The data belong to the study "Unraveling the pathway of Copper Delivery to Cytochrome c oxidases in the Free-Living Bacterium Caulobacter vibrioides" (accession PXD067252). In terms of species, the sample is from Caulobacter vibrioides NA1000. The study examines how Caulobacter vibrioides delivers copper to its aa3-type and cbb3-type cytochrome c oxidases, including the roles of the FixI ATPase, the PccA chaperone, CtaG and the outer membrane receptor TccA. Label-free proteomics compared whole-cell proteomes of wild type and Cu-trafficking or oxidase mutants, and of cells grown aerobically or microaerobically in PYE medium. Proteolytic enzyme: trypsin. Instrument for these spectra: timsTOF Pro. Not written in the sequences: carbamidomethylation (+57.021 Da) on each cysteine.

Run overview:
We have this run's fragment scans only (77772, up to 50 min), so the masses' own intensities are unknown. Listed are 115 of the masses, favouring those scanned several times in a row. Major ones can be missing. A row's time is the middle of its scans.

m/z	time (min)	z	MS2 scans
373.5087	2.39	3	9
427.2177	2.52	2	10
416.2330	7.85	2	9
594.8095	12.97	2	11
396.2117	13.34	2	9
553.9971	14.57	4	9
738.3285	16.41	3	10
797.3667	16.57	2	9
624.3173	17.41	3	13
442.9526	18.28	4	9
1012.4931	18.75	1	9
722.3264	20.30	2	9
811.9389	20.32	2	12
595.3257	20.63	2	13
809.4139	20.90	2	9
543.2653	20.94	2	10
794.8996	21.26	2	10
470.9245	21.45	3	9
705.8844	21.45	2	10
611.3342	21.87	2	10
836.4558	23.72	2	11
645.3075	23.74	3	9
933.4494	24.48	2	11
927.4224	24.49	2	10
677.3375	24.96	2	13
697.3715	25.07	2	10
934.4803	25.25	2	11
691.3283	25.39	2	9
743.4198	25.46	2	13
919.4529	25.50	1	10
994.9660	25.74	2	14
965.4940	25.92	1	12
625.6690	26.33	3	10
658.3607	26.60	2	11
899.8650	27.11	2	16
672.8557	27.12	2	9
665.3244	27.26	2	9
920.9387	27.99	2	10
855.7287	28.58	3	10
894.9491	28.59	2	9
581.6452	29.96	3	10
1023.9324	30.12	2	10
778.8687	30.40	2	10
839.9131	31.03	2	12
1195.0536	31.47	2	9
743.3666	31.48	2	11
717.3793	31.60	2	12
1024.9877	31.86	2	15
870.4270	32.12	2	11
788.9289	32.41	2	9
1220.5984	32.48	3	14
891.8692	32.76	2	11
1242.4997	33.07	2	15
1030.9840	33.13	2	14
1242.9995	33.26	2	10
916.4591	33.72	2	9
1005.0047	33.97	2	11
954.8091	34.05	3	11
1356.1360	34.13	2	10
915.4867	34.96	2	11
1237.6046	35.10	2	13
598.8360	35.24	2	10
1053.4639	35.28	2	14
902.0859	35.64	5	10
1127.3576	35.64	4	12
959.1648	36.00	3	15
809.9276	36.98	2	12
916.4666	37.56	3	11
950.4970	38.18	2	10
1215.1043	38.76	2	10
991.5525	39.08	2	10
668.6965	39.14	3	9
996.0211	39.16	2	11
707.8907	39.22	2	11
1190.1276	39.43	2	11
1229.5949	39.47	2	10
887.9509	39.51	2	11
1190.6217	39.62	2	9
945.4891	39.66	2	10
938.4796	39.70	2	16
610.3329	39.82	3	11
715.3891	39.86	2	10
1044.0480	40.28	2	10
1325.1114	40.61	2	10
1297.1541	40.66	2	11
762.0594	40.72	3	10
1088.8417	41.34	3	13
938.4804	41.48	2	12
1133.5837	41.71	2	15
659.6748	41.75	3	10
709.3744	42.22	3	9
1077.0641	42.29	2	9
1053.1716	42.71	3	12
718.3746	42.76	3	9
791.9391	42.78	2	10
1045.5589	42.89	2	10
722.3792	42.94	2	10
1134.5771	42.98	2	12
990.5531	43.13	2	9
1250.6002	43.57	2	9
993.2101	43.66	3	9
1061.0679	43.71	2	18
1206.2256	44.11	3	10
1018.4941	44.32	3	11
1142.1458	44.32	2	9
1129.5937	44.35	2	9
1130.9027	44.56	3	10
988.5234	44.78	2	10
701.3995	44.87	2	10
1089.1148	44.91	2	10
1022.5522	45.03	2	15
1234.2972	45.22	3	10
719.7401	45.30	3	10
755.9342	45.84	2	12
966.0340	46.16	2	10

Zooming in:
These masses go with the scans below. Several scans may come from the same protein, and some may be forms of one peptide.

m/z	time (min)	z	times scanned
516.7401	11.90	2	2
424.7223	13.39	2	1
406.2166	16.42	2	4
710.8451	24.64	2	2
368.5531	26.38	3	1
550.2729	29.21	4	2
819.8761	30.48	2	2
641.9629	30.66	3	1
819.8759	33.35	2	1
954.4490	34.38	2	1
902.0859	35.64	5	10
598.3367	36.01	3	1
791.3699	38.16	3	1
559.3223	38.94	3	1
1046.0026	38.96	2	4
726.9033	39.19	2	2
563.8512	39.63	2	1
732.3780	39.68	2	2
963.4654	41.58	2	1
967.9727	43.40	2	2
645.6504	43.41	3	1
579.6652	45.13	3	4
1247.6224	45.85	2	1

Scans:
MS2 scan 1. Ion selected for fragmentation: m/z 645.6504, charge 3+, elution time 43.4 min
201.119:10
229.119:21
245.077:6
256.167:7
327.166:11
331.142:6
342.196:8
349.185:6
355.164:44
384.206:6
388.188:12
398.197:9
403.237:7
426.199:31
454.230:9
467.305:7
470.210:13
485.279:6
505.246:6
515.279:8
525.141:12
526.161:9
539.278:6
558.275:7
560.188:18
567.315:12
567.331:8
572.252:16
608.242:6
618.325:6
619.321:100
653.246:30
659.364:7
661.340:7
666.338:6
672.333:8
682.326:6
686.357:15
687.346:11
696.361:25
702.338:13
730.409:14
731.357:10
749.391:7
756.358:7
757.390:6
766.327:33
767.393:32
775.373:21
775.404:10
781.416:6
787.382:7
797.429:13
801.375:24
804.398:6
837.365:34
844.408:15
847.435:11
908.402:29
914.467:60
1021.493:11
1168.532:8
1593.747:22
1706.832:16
Peak labels:
653.246,y5
766.327,y6
837.365,y7
908.402,y8
1021.493,y9
1593.747,y14
1706.832,y15
229.119,b2
342.196,b3
567.315,b5
696.361,b6
767.393,b7
914.467,b8
245.077,y2-H2O
844.408,y8-CH4SO
749.391,b7-H2O
256.167,internal IAA
355.164,internal PQE
403.237,internal AFIA
426.199,internal PQEA
Best hit: VEIPQEAFIAALKM[+15.9949]DED, 0.99

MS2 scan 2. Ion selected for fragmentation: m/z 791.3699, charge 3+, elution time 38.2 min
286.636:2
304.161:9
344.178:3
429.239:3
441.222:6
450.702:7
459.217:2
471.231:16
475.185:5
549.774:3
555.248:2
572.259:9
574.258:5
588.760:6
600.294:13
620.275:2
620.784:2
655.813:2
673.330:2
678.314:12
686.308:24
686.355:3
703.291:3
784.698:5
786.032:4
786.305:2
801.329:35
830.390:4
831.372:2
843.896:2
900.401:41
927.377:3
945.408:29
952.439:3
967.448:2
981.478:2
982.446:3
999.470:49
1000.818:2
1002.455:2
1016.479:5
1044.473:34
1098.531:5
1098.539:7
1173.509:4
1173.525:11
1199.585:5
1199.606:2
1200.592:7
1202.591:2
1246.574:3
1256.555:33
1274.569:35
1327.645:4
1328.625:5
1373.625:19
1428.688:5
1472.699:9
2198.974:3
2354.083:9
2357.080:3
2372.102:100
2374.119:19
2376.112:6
Peak labels:
304.161,y2
441.222,y3
572.259,y4
286.636,y4++
686.308,y5
801.329,y6
900.401,y7
450.702,y7++
999.470,y8
1098.539,y9
549.774,y9++
1199.585,y10
600.294,y10++
1328.625,y11
471.231,b4
830.390,b7
945.408,b8
1044.473,b9
1173.525,b10
1274.569,b11
1373.625,b12
1472.699,b13
843.896,b15++
982.446,y8-NH3
655.813,y11-H2O++
1256.555,b11-H2O
678.314,b12-H2O++
1016.479,a9
1246.574,a11
2372.102,prec
475.185,internal PFDD
703.291,internal PFDDVE
Best hit: GREQPFDDVETVVVDNMHER, 0.99

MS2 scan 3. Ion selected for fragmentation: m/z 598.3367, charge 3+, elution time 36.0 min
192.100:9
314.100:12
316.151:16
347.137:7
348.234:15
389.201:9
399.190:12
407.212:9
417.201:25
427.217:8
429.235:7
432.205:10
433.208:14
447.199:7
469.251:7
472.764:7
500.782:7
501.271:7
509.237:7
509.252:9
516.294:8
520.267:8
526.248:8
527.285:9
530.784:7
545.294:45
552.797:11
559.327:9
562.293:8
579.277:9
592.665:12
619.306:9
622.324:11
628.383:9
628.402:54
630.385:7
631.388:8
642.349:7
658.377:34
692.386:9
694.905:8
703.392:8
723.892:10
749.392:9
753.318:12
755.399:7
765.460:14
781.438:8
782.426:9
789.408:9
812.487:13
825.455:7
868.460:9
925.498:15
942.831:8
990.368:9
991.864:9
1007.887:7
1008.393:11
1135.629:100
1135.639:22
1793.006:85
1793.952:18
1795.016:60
Peak labels:
628.402,y6
765.460,y7
925.498,y8
1135.629,y10
782.426,y14++
432.205,b4
545.294,b5
658.377,b6
723.892,b13++
527.285,b5-H2O
630.385,a6
592.665,prec-NH3+++
1793.006,prec
316.151,internal SDL
417.201,internal TSDL
429.235,internal SDLI
Best hit: KTSDLIPLCHPLALSK, 0.99

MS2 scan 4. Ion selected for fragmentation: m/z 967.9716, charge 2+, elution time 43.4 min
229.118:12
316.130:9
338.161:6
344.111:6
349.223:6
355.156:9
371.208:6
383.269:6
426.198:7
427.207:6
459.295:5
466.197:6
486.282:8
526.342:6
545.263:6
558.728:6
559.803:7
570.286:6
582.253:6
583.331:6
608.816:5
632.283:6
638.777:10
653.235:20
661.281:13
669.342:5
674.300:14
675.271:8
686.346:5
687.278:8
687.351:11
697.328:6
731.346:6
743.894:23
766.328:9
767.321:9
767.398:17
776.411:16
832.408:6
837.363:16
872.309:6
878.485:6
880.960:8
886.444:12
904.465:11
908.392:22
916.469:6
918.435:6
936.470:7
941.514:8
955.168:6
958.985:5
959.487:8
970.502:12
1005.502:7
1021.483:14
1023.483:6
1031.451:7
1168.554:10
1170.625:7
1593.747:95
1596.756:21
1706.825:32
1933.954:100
Same neutral mass as scan 1, in a different charge state and at about the same time. Recurring here: scan 1's b7, y5, y6, y7, y8, y9, y14 and y15.
Peak labels:
653.235,y5
766.328,y6
837.363,y7
908.392,y8
1021.483,y9
1168.554,y10
1593.747,y14
1706.825,y15
918.435,y16++
229.118,b2
767.398,b7
886.444,y16-CH4SO++
426.198,internal PQEA
686.346,internal PQEAFI
Best hit: VEIPQEAFIAALKM[+15.9949]DED, 0.99

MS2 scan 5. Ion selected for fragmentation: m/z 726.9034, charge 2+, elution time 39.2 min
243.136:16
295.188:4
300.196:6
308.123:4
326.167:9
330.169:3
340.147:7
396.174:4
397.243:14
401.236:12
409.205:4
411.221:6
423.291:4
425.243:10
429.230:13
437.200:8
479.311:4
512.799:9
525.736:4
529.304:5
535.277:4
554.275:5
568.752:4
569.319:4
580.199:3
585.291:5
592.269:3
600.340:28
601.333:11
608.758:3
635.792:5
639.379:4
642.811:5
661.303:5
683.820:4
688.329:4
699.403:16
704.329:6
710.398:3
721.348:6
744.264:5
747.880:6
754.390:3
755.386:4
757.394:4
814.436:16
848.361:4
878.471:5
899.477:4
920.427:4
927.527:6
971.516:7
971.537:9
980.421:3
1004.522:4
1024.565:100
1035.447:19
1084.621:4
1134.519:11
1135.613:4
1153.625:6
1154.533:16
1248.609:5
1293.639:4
Peak labels:
600.340,y6
699.403,y7
814.436,y8
927.527,y9
1024.565,y10
512.799,y10++
1153.625,y11
300.196,b3
429.230,b4
639.379,b6
754.390,b7
1135.613,y11-H2O
411.221,b4-H2O
330.169,internal SIE
425.243,internal PIDV
Best hit: VSIEPIDVPLGADK, 0.90

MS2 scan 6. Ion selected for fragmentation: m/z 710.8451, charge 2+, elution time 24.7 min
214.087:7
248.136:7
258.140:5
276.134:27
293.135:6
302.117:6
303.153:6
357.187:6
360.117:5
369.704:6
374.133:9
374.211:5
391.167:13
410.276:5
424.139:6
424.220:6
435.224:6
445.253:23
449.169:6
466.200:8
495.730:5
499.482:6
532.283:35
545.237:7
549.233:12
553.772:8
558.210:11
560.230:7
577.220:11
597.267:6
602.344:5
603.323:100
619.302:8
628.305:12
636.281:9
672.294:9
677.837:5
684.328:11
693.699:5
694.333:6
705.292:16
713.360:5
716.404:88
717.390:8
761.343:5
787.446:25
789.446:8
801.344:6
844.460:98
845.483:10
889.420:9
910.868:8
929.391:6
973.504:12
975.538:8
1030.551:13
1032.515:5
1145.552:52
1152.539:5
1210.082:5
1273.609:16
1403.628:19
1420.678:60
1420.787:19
Peak labels:
374.211,y3
445.253,y4
532.283,y5
603.323,y6
716.404,y7
787.446,y8
844.460,y9
973.504,y10
1145.552,y12
1273.609,y13
276.134,b2
391.167,b3
577.220,b5
705.292,b7
889.420,b9
357.187,y3-NH3
628.305,y13-H2O++
374.133,b3-NH3
801.344,b8-NH3
248.136,a2
549.233,a5
1420.678,prec
Best hit: FQDGEGALASAQAR, 0.99

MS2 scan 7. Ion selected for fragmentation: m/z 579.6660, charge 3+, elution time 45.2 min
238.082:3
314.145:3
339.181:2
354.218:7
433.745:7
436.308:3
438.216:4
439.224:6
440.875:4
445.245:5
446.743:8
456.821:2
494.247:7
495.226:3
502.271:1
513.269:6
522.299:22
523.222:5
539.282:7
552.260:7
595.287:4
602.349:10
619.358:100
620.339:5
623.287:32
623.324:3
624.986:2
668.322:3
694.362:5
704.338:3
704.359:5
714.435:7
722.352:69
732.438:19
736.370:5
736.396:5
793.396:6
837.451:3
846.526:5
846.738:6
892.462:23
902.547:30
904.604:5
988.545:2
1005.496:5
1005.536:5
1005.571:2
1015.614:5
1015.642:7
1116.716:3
Peak labels:
522.299,y4
619.358,y5
732.438,y6
902.547,y8
1015.642,y9
438.216,b5
495.226,b6
552.260,b7
623.287,b8
722.352,b9
892.462,b11
446.743,b11++
1005.536,b12
714.435,y6-H2O
704.338,b9-H2O
694.362,a9
445.245,internal IPSF
Best hit: GAHTAGGAVLGIIPSFLR, 0.99

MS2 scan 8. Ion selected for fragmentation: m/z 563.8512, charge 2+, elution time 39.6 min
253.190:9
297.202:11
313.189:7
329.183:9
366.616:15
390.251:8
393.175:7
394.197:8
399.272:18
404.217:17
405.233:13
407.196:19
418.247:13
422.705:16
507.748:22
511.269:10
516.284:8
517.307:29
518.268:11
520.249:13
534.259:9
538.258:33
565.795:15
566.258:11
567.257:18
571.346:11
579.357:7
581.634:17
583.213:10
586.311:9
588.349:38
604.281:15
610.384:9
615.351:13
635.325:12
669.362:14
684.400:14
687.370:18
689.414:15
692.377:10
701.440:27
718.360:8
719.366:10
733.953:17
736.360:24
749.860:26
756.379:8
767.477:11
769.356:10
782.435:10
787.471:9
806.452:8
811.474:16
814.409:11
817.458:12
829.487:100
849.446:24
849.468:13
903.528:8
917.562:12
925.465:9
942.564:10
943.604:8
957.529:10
Peak labels:
517.307,y5
588.349,y6
701.440,y7
829.487,y9
942.564,y10
610.384,b7
684.400,y7-NH3
811.474,y9-H2O
313.189,internal AIGA
Best hit: LAIGALALASAR, 0.90

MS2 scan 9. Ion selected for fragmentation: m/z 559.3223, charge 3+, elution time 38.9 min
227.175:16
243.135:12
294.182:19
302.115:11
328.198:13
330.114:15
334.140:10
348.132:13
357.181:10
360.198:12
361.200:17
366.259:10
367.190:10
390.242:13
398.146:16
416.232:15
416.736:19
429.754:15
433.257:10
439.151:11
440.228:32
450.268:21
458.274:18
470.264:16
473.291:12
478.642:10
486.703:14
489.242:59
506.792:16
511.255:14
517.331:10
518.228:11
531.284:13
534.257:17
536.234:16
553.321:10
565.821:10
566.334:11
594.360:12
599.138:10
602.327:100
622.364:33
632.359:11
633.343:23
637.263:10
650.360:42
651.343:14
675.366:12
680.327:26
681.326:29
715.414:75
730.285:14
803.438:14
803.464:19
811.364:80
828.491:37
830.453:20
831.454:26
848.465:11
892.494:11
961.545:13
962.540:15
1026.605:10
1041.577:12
Peak labels:
360.198,y3
489.242,y4
602.327,y5
715.414,y6
828.491,y7
1026.605,y9
440.228,b4
650.360,b6
848.465,b8
961.545,b9
594.360,b11++
632.359,b6-H2O
633.343,b6-NH3
830.453,b8-H2O
622.364,a6
553.321,prec-H2O+++
470.264,internal LIEN
Best hit: RPDAPLPTILIENAR, 0.99

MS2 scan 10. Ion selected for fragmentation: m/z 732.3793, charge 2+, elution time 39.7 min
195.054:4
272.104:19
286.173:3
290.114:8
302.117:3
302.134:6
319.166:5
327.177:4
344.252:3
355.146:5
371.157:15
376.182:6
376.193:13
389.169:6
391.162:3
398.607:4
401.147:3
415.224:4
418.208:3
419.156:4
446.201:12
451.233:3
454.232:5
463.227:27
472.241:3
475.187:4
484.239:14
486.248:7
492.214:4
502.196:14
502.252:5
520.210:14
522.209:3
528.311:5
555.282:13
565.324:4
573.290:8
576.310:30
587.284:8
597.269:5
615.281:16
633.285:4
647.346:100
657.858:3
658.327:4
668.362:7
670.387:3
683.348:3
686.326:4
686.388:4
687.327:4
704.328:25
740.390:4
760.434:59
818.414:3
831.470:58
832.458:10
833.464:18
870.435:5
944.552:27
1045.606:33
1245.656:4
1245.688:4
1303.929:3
Peak labels:
376.193,y4
463.227,y5
576.310,y6
647.346,y7
760.434,y8
831.470,y9
944.552,y10
1045.606,y11
1245.688,y13
290.114,b3
419.156,b4
520.210,b5
633.285,b6
704.328,b7
446.201,y5-NH3
657.858,y14-H2O++
272.104,b3-H2O
401.147,b4-H2O
502.196,b5-H2O
615.281,b6-H2O
686.326,b7-H2O
870.435,b9-H2O
391.162,a4
492.214,a5
302.134,internal AET
389.169,internal SAET
Best hit: MSAETLALAISGSGR, 0.99

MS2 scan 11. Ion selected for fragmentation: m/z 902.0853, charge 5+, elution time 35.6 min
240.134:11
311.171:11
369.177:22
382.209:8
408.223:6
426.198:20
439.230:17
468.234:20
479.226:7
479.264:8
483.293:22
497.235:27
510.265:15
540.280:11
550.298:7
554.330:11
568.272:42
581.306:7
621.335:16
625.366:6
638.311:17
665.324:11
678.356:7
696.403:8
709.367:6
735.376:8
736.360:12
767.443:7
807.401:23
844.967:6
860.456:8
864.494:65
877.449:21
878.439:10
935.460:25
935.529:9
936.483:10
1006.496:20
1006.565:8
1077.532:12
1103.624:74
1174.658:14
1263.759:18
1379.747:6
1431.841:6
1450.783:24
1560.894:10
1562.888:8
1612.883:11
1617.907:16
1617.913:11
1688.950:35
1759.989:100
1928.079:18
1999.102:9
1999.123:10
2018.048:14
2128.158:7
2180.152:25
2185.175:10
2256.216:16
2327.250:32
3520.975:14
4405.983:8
Peak labels: no assignments
Best hit: no peptide assigned

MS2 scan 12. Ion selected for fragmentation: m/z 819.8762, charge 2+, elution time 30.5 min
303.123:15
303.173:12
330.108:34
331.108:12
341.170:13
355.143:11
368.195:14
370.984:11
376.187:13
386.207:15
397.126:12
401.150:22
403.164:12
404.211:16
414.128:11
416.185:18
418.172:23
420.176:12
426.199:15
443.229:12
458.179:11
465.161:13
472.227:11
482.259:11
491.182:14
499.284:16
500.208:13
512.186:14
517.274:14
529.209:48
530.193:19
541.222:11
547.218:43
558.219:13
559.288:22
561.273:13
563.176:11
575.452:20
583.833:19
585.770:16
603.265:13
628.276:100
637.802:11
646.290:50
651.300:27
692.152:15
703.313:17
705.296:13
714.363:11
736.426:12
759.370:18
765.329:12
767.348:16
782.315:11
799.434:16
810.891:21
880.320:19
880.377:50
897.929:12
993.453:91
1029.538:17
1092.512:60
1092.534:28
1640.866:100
Peak labels:
651.300,y5
880.377,y7
993.453,y8
1092.534,y9
547.218,b5
646.290,b6
759.370,b7
637.802,y11-NH3++
330.108,b3-H2O
401.150,b4-H2O
529.209,b5-H2O
530.193,b5-NH3
628.276,b6-H2O
418.172,internal MSAQ
Best hit: EMSAQVLDNM[+15.9949]DIEK, 0.90

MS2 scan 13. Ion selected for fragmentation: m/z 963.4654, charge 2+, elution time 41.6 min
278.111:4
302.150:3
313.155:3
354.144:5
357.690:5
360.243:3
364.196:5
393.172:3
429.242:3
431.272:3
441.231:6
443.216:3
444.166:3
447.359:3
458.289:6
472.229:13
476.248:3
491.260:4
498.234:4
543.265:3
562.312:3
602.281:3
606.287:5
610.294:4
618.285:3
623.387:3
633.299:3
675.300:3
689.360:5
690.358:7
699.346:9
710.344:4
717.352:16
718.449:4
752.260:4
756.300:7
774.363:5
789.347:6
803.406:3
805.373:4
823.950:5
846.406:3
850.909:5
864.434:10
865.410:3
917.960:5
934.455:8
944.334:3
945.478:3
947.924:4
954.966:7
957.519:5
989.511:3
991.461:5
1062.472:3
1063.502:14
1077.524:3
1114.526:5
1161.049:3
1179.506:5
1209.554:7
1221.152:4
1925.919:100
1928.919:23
Peak labels:
491.260,y5
690.358,y7
805.373,y8
991.461,y9
1209.554,y11
850.909,y16++
313.155,b4
618.285,b7
717.352,b8
864.434,b9
543.265,b6-H2O
699.346,b8-H2O
846.406,b9-H2O
689.360,a8
954.966,prec-NH3++
1925.919,prec
Best hit: GPASFTGVFAWDQAGATSR, 0.99

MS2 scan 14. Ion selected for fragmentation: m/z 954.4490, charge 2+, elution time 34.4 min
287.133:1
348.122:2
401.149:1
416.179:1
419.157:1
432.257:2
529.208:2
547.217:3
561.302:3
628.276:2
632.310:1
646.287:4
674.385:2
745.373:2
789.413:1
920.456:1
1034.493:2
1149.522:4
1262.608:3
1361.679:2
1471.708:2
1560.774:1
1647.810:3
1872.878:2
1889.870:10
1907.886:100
Relative to scan 12, the neutral mass is about 269.15 Da heavier. The peaks in common include that scan's b5 and b6. Moved by the same mass: that scan's y5 to 920.456 (y7 here), y7 to 1149.522 (y9 here), y8 to 1262.608 (y10 here), y9 to 1361.679 (y11 here).
Peak labels:
432.257,y3
561.302,y4
674.385,y5
789.413,y6
920.456,y7
1034.493,y8
1149.522,y9
1262.608,y10
1361.679,y11
745.373,y12++
1560.774,y13
1647.810,y14
348.122,b3
419.157,b4
547.217,b5
646.287,b6
287.133,y2-NH3
1471.708,y12-H2O
401.149,b4-H2O
529.208,b5-H2O
628.276,b6-H2O
1907.886,prec
Best hit: EMSAQVLDNMDIEKER, 0.99

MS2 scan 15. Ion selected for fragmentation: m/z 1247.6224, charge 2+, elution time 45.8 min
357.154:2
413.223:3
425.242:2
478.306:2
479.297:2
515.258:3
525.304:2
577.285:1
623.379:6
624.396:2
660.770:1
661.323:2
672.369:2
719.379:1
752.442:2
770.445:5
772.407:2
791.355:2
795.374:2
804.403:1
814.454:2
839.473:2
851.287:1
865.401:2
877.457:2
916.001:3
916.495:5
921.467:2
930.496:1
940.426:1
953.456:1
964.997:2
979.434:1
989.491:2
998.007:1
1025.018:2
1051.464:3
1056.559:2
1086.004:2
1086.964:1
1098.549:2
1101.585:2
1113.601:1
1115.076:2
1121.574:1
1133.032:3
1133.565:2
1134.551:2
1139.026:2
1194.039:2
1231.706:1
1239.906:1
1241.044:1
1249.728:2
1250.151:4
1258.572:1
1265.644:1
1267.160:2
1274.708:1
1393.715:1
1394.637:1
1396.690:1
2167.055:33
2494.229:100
Peak labels:
865.401,y7
1051.464,y9
1394.637,y12
2167.055,y19
1133.565,y20++
425.242,b4
623.379,b6
770.445,b7
661.323,y5-H2O
752.442,b7-H2O
2494.229,prec
Best hit: EVVPVVFCGLFPVDAADFEDLR, 0.90

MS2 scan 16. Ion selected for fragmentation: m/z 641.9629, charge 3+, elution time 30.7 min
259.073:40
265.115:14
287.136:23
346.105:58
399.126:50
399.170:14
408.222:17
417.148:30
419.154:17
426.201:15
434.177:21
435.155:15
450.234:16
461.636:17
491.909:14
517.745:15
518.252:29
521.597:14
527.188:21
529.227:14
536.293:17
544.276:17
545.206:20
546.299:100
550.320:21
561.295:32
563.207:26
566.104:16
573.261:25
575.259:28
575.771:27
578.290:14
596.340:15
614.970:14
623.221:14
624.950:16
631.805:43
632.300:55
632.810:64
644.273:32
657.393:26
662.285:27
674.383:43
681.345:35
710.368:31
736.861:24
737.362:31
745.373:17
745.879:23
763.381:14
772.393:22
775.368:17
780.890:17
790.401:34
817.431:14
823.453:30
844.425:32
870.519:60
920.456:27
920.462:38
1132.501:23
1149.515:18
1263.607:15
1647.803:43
Compared with scan 14, this peptide measures about 15.98 Da heavier. The peaks in common include scan 14's y4, y5, y7, y9, y12++ and y14. Moved by the same mass: that scan's b5 to 563.207, b6 to 662.285.
Peak labels:
561.295,y4
674.383,y5
920.456,y7
517.745,y8++
1149.515,y9
575.259,y9++
631.805,y10++
681.345,y11++
745.373,y12++
780.890,y13++
1647.803,y14
435.155,b4
563.207,b5
662.285,b6
775.368,b7
287.136,y2-NH3
544.276,y4-NH3
772.393,y6-NH3
1132.501,y9-NH3
736.861,y12-NH3++
259.073,b2-H2O
346.105,b3-H2O
417.148,b4-H2O
545.206,b5-H2O
644.273,b6-H2O
737.362,y12-NH3++ isotope
745.879,y12++ isotope
Best hit: EM[+15.9949]SAQVLDNMDIEKER, 0.99

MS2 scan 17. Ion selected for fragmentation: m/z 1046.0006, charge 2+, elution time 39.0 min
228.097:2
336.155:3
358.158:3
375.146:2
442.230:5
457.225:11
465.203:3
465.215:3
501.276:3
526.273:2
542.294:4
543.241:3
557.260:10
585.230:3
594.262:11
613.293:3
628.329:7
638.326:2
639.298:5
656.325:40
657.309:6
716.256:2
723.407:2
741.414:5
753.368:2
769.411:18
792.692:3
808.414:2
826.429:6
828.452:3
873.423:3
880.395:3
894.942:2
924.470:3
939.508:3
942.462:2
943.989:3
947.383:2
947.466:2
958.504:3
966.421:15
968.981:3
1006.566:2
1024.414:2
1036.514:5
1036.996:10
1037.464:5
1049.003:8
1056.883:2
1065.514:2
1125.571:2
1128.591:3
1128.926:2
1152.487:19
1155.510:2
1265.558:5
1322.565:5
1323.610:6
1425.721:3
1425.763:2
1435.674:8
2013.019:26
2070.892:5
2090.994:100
Peak labels:
465.215,y4
594.262,y5
966.421,y9
1037.464,y10
1152.487,y11
1265.558,y12
1322.565,y13
1435.674,y14
442.230,b4
557.260,b5
656.325,b6
769.411,b7
826.429,b8
939.508,b9
1125.571,b11
638.326,b6-H2O
639.298,b6-NH3
808.414,b8-H2O
1036.514,b10-H2O
628.329,a6
741.414,a7
1036.996,prec-H2O++
2090.994,prec
Best hit: AQIEDVIGLDASDAVECSAK, 0.99

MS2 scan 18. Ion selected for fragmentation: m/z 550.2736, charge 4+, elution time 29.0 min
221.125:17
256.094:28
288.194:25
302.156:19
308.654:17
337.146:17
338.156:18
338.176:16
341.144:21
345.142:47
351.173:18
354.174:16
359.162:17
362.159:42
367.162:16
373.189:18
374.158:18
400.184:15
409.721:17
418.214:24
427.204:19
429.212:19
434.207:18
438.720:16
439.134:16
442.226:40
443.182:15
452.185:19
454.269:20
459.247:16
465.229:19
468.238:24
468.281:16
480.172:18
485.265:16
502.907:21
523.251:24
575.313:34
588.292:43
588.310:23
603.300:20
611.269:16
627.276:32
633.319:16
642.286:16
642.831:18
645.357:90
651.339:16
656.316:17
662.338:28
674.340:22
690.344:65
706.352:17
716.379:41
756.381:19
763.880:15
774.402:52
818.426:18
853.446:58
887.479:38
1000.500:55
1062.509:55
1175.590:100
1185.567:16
Peak labels: no assignments
Best hit: unidentified
Seems to contain ions of: SHHALGANSFIEDKDTGELR (4+, m/z 550.02): b3 362.159, y5 575.313, b6 603.300, b7 674.340, y6 690.344, y9 1062.509, y10 1175.590

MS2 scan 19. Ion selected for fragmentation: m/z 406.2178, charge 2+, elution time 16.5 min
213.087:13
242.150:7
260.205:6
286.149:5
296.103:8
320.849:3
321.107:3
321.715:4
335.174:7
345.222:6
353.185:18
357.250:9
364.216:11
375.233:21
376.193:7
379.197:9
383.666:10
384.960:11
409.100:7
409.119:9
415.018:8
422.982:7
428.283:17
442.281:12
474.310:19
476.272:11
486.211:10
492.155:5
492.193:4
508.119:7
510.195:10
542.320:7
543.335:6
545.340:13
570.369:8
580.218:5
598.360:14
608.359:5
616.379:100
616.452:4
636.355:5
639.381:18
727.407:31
Peak labels:
357.250,y3
428.283,y4
542.320,y5
639.381,y6
Best hit: GDPNAPLK, 0.90

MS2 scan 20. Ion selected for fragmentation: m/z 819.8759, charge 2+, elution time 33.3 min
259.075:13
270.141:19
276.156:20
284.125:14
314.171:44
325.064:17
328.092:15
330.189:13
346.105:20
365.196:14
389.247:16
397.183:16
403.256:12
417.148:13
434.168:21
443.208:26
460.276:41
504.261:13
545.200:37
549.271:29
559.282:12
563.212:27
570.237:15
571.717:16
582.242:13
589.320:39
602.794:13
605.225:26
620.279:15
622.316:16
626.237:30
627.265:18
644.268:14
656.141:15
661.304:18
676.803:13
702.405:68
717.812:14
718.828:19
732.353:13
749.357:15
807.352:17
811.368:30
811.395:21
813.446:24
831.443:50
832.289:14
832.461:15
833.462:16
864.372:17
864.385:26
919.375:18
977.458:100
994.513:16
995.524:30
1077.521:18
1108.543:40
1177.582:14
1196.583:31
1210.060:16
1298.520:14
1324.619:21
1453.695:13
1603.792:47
Against scan 16, the neutral mass is about 285.13 Da lighter. The peaks in common include scan 16's b5. Moved by the same mass, divided by the ion's charge: scan 16's y5 to 389.247 (y3 here), y9 to 864.372 (y7 here), y12++ to 602.794 (y10++ here).
Peak labels:
276.156,y2
389.247,y3
504.261,y4
749.357,y6
864.372,y7
977.458,y8
602.794,y10++
563.212,b5
259.075,b2-H2O
346.105,b3-H2O
417.148,b4-H2O
545.200,b5-H2O
644.268,b6-H2O
811.368,prec-NH3++
434.168,internal M[+15.9949]SAQ
Best hit: EM[+15.9949]SAQVLDNMDIEK, 0.99

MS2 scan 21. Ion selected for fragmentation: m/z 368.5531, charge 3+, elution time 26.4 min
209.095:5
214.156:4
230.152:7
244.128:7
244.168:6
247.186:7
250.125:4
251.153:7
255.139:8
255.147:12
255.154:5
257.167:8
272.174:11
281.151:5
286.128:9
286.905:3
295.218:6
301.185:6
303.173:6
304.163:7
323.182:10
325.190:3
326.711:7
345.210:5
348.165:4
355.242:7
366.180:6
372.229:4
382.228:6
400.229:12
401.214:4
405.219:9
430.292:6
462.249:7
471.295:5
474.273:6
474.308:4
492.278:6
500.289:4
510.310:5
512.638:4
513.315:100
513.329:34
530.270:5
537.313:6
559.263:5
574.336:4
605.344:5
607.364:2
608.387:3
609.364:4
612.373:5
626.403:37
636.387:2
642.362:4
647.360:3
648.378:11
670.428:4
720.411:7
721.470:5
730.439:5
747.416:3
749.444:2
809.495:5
Peak labels:
244.168,y2
345.210,y3
492.278,y4
648.378,y6
612.373,b6
474.273,y4-H2O
Best hit: IDKVGVFTPK, 0.90

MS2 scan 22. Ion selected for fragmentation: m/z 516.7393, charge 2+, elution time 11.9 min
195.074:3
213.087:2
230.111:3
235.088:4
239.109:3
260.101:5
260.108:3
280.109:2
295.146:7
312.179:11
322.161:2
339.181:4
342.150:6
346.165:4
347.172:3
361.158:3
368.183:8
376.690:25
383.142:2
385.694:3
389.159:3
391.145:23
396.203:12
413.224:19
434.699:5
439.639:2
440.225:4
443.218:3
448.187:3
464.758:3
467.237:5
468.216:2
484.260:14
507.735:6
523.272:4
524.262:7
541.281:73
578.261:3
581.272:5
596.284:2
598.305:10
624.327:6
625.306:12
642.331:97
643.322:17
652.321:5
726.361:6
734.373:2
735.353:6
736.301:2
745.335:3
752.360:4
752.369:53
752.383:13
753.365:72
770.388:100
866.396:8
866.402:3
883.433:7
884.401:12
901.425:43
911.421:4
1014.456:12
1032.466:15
Peak labels:
312.179,y2
413.224,y3
484.260,y4
541.281,y5
642.331,y6
770.388,y7
385.694,y7++
901.425,y8
391.145,b3
295.146,y2-NH3
396.203,y3-NH3
467.237,y4-NH3
523.272,y5-H2O
524.262,y5-NH3
624.327,y6-H2O
625.306,y6-NH3
752.383,y7-H2O
753.365,y7-NH3
376.690,y7-H2O++
884.401,y8-NH3
507.735,prec-H2O++
1032.466,prec
230.111,internal QT
Best hit: MMQTGATHR, 0.99

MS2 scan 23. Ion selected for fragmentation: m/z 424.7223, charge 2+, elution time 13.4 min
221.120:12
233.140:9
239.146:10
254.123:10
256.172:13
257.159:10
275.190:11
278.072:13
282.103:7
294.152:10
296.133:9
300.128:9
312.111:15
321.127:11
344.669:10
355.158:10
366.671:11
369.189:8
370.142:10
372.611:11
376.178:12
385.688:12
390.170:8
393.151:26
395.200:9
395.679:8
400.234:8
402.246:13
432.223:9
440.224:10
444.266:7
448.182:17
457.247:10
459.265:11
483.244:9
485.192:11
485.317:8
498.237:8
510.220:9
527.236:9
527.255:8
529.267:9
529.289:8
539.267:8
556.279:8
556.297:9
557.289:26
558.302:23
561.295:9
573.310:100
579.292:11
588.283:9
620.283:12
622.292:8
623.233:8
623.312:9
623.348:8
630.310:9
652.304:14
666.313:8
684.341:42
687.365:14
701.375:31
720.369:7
Peak labels:
402.246,y3
459.265,y4
573.310,y5
701.375,y6
390.170,b3
257.159,y2-NH3
556.279,y5-NH3
684.341,y6-NH3
300.128,internal QNG
Best hit: FQNGQVR, 0.98

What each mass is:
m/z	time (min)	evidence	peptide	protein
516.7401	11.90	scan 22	MMQTGATHR	lepA
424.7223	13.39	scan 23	FQNGQVR	DctA-YdbH superfamily protein (A0A0H3CCS4)
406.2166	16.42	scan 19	GDPNAPLK	lepA
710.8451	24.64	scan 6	FQDGEGALASAQAR	DctA-YdbH superfamily protein (A0A0H3CCS4)
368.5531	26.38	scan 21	IDKVGVFTPK	lepA
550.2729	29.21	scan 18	unassigned	-
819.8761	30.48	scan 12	EMSAQVLDNM[+15.9949]DIEK	lepA
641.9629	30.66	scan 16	EM[+15.9949]SAQVLDNMDIEKER	lepA
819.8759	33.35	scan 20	EM[+15.9949]SAQVLDNMDIEK	lepA
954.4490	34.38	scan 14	EMSAQVLDNMDIEKER	lepA
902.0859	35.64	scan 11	unassigned	-
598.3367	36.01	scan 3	KTSDLIPLCHPLALSK	moaC
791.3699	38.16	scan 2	GREQPFDDVETVVVDNMHER	Cytokinin riboside 5'-monophosphate phosphoribohydrolase (A0A0H3C6D2)
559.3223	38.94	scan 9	RPDAPLPTILIENAR	DctA-YdbH superfamily protein (A0A0H3CCS4)
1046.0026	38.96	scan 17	AQIEDVIGLDASDAVECSAK	lepA
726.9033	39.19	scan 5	VSIEPIDVPLGADK	DctA-YdbH superfamily protein (A0A0H3CCS4)
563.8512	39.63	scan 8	LAIGALALASAR	DctA-YdbH superfamily protein (A0A0H3CCS4)
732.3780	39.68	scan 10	MSAETLALAISGSGR	moaC
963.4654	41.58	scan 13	GPASFTGVFAWDQAGATSR	DctA-YdbH superfamily protein (A0A0H3CCS4)
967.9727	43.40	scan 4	VEIPQEAFIAALKM[+15.9949]DED	lepA
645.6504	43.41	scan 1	VEIPQEAFIAALKM[+15.9949]DED	lepA
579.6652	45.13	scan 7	GAHTAGGAVLGIIPSFLR	Cytokinin riboside 5'-monophosphate phosphoribohydrolase (A0A0H3C6D2)
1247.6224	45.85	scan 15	EVVPVVFCGLFPVDAADFEDLR	lepA

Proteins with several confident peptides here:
- Scans 1, 4, 12, 14, 15, 16, 17, 19, 20, 21 and 22: 8 peptides of Elongation factor 4 (lepA, B8H2Z7). These scans cover residues 40-55, 150-169, 190-197, 230-248, 295-316 and 586-602 of its 602 residues.
- Scans 2 and 7: 2 peptides of Cytokinin riboside 5'-monophosphate phosphoribohydrolase (CCNA_01372, A0A0H3C6D2). These scans cover residues 59-96 of its 202 residues.
- Scans 3 and 10: 2 peptides of Cyclic pyranopterin monophosphate synthase (moaC, B8GWX1). These scans cover residues 36-50 and 68-83 of its 158 residues.
- Scans 5, 6, 8, 9, 13 and 23: 6 peptides of DctA-YdbH superfamily protein (CCNA_03665, A0A0H3CCS4). These scans cover residues 157-171, 411-422, 643-656, 770-788, 867-880 and 927-933 of its 1079 residues.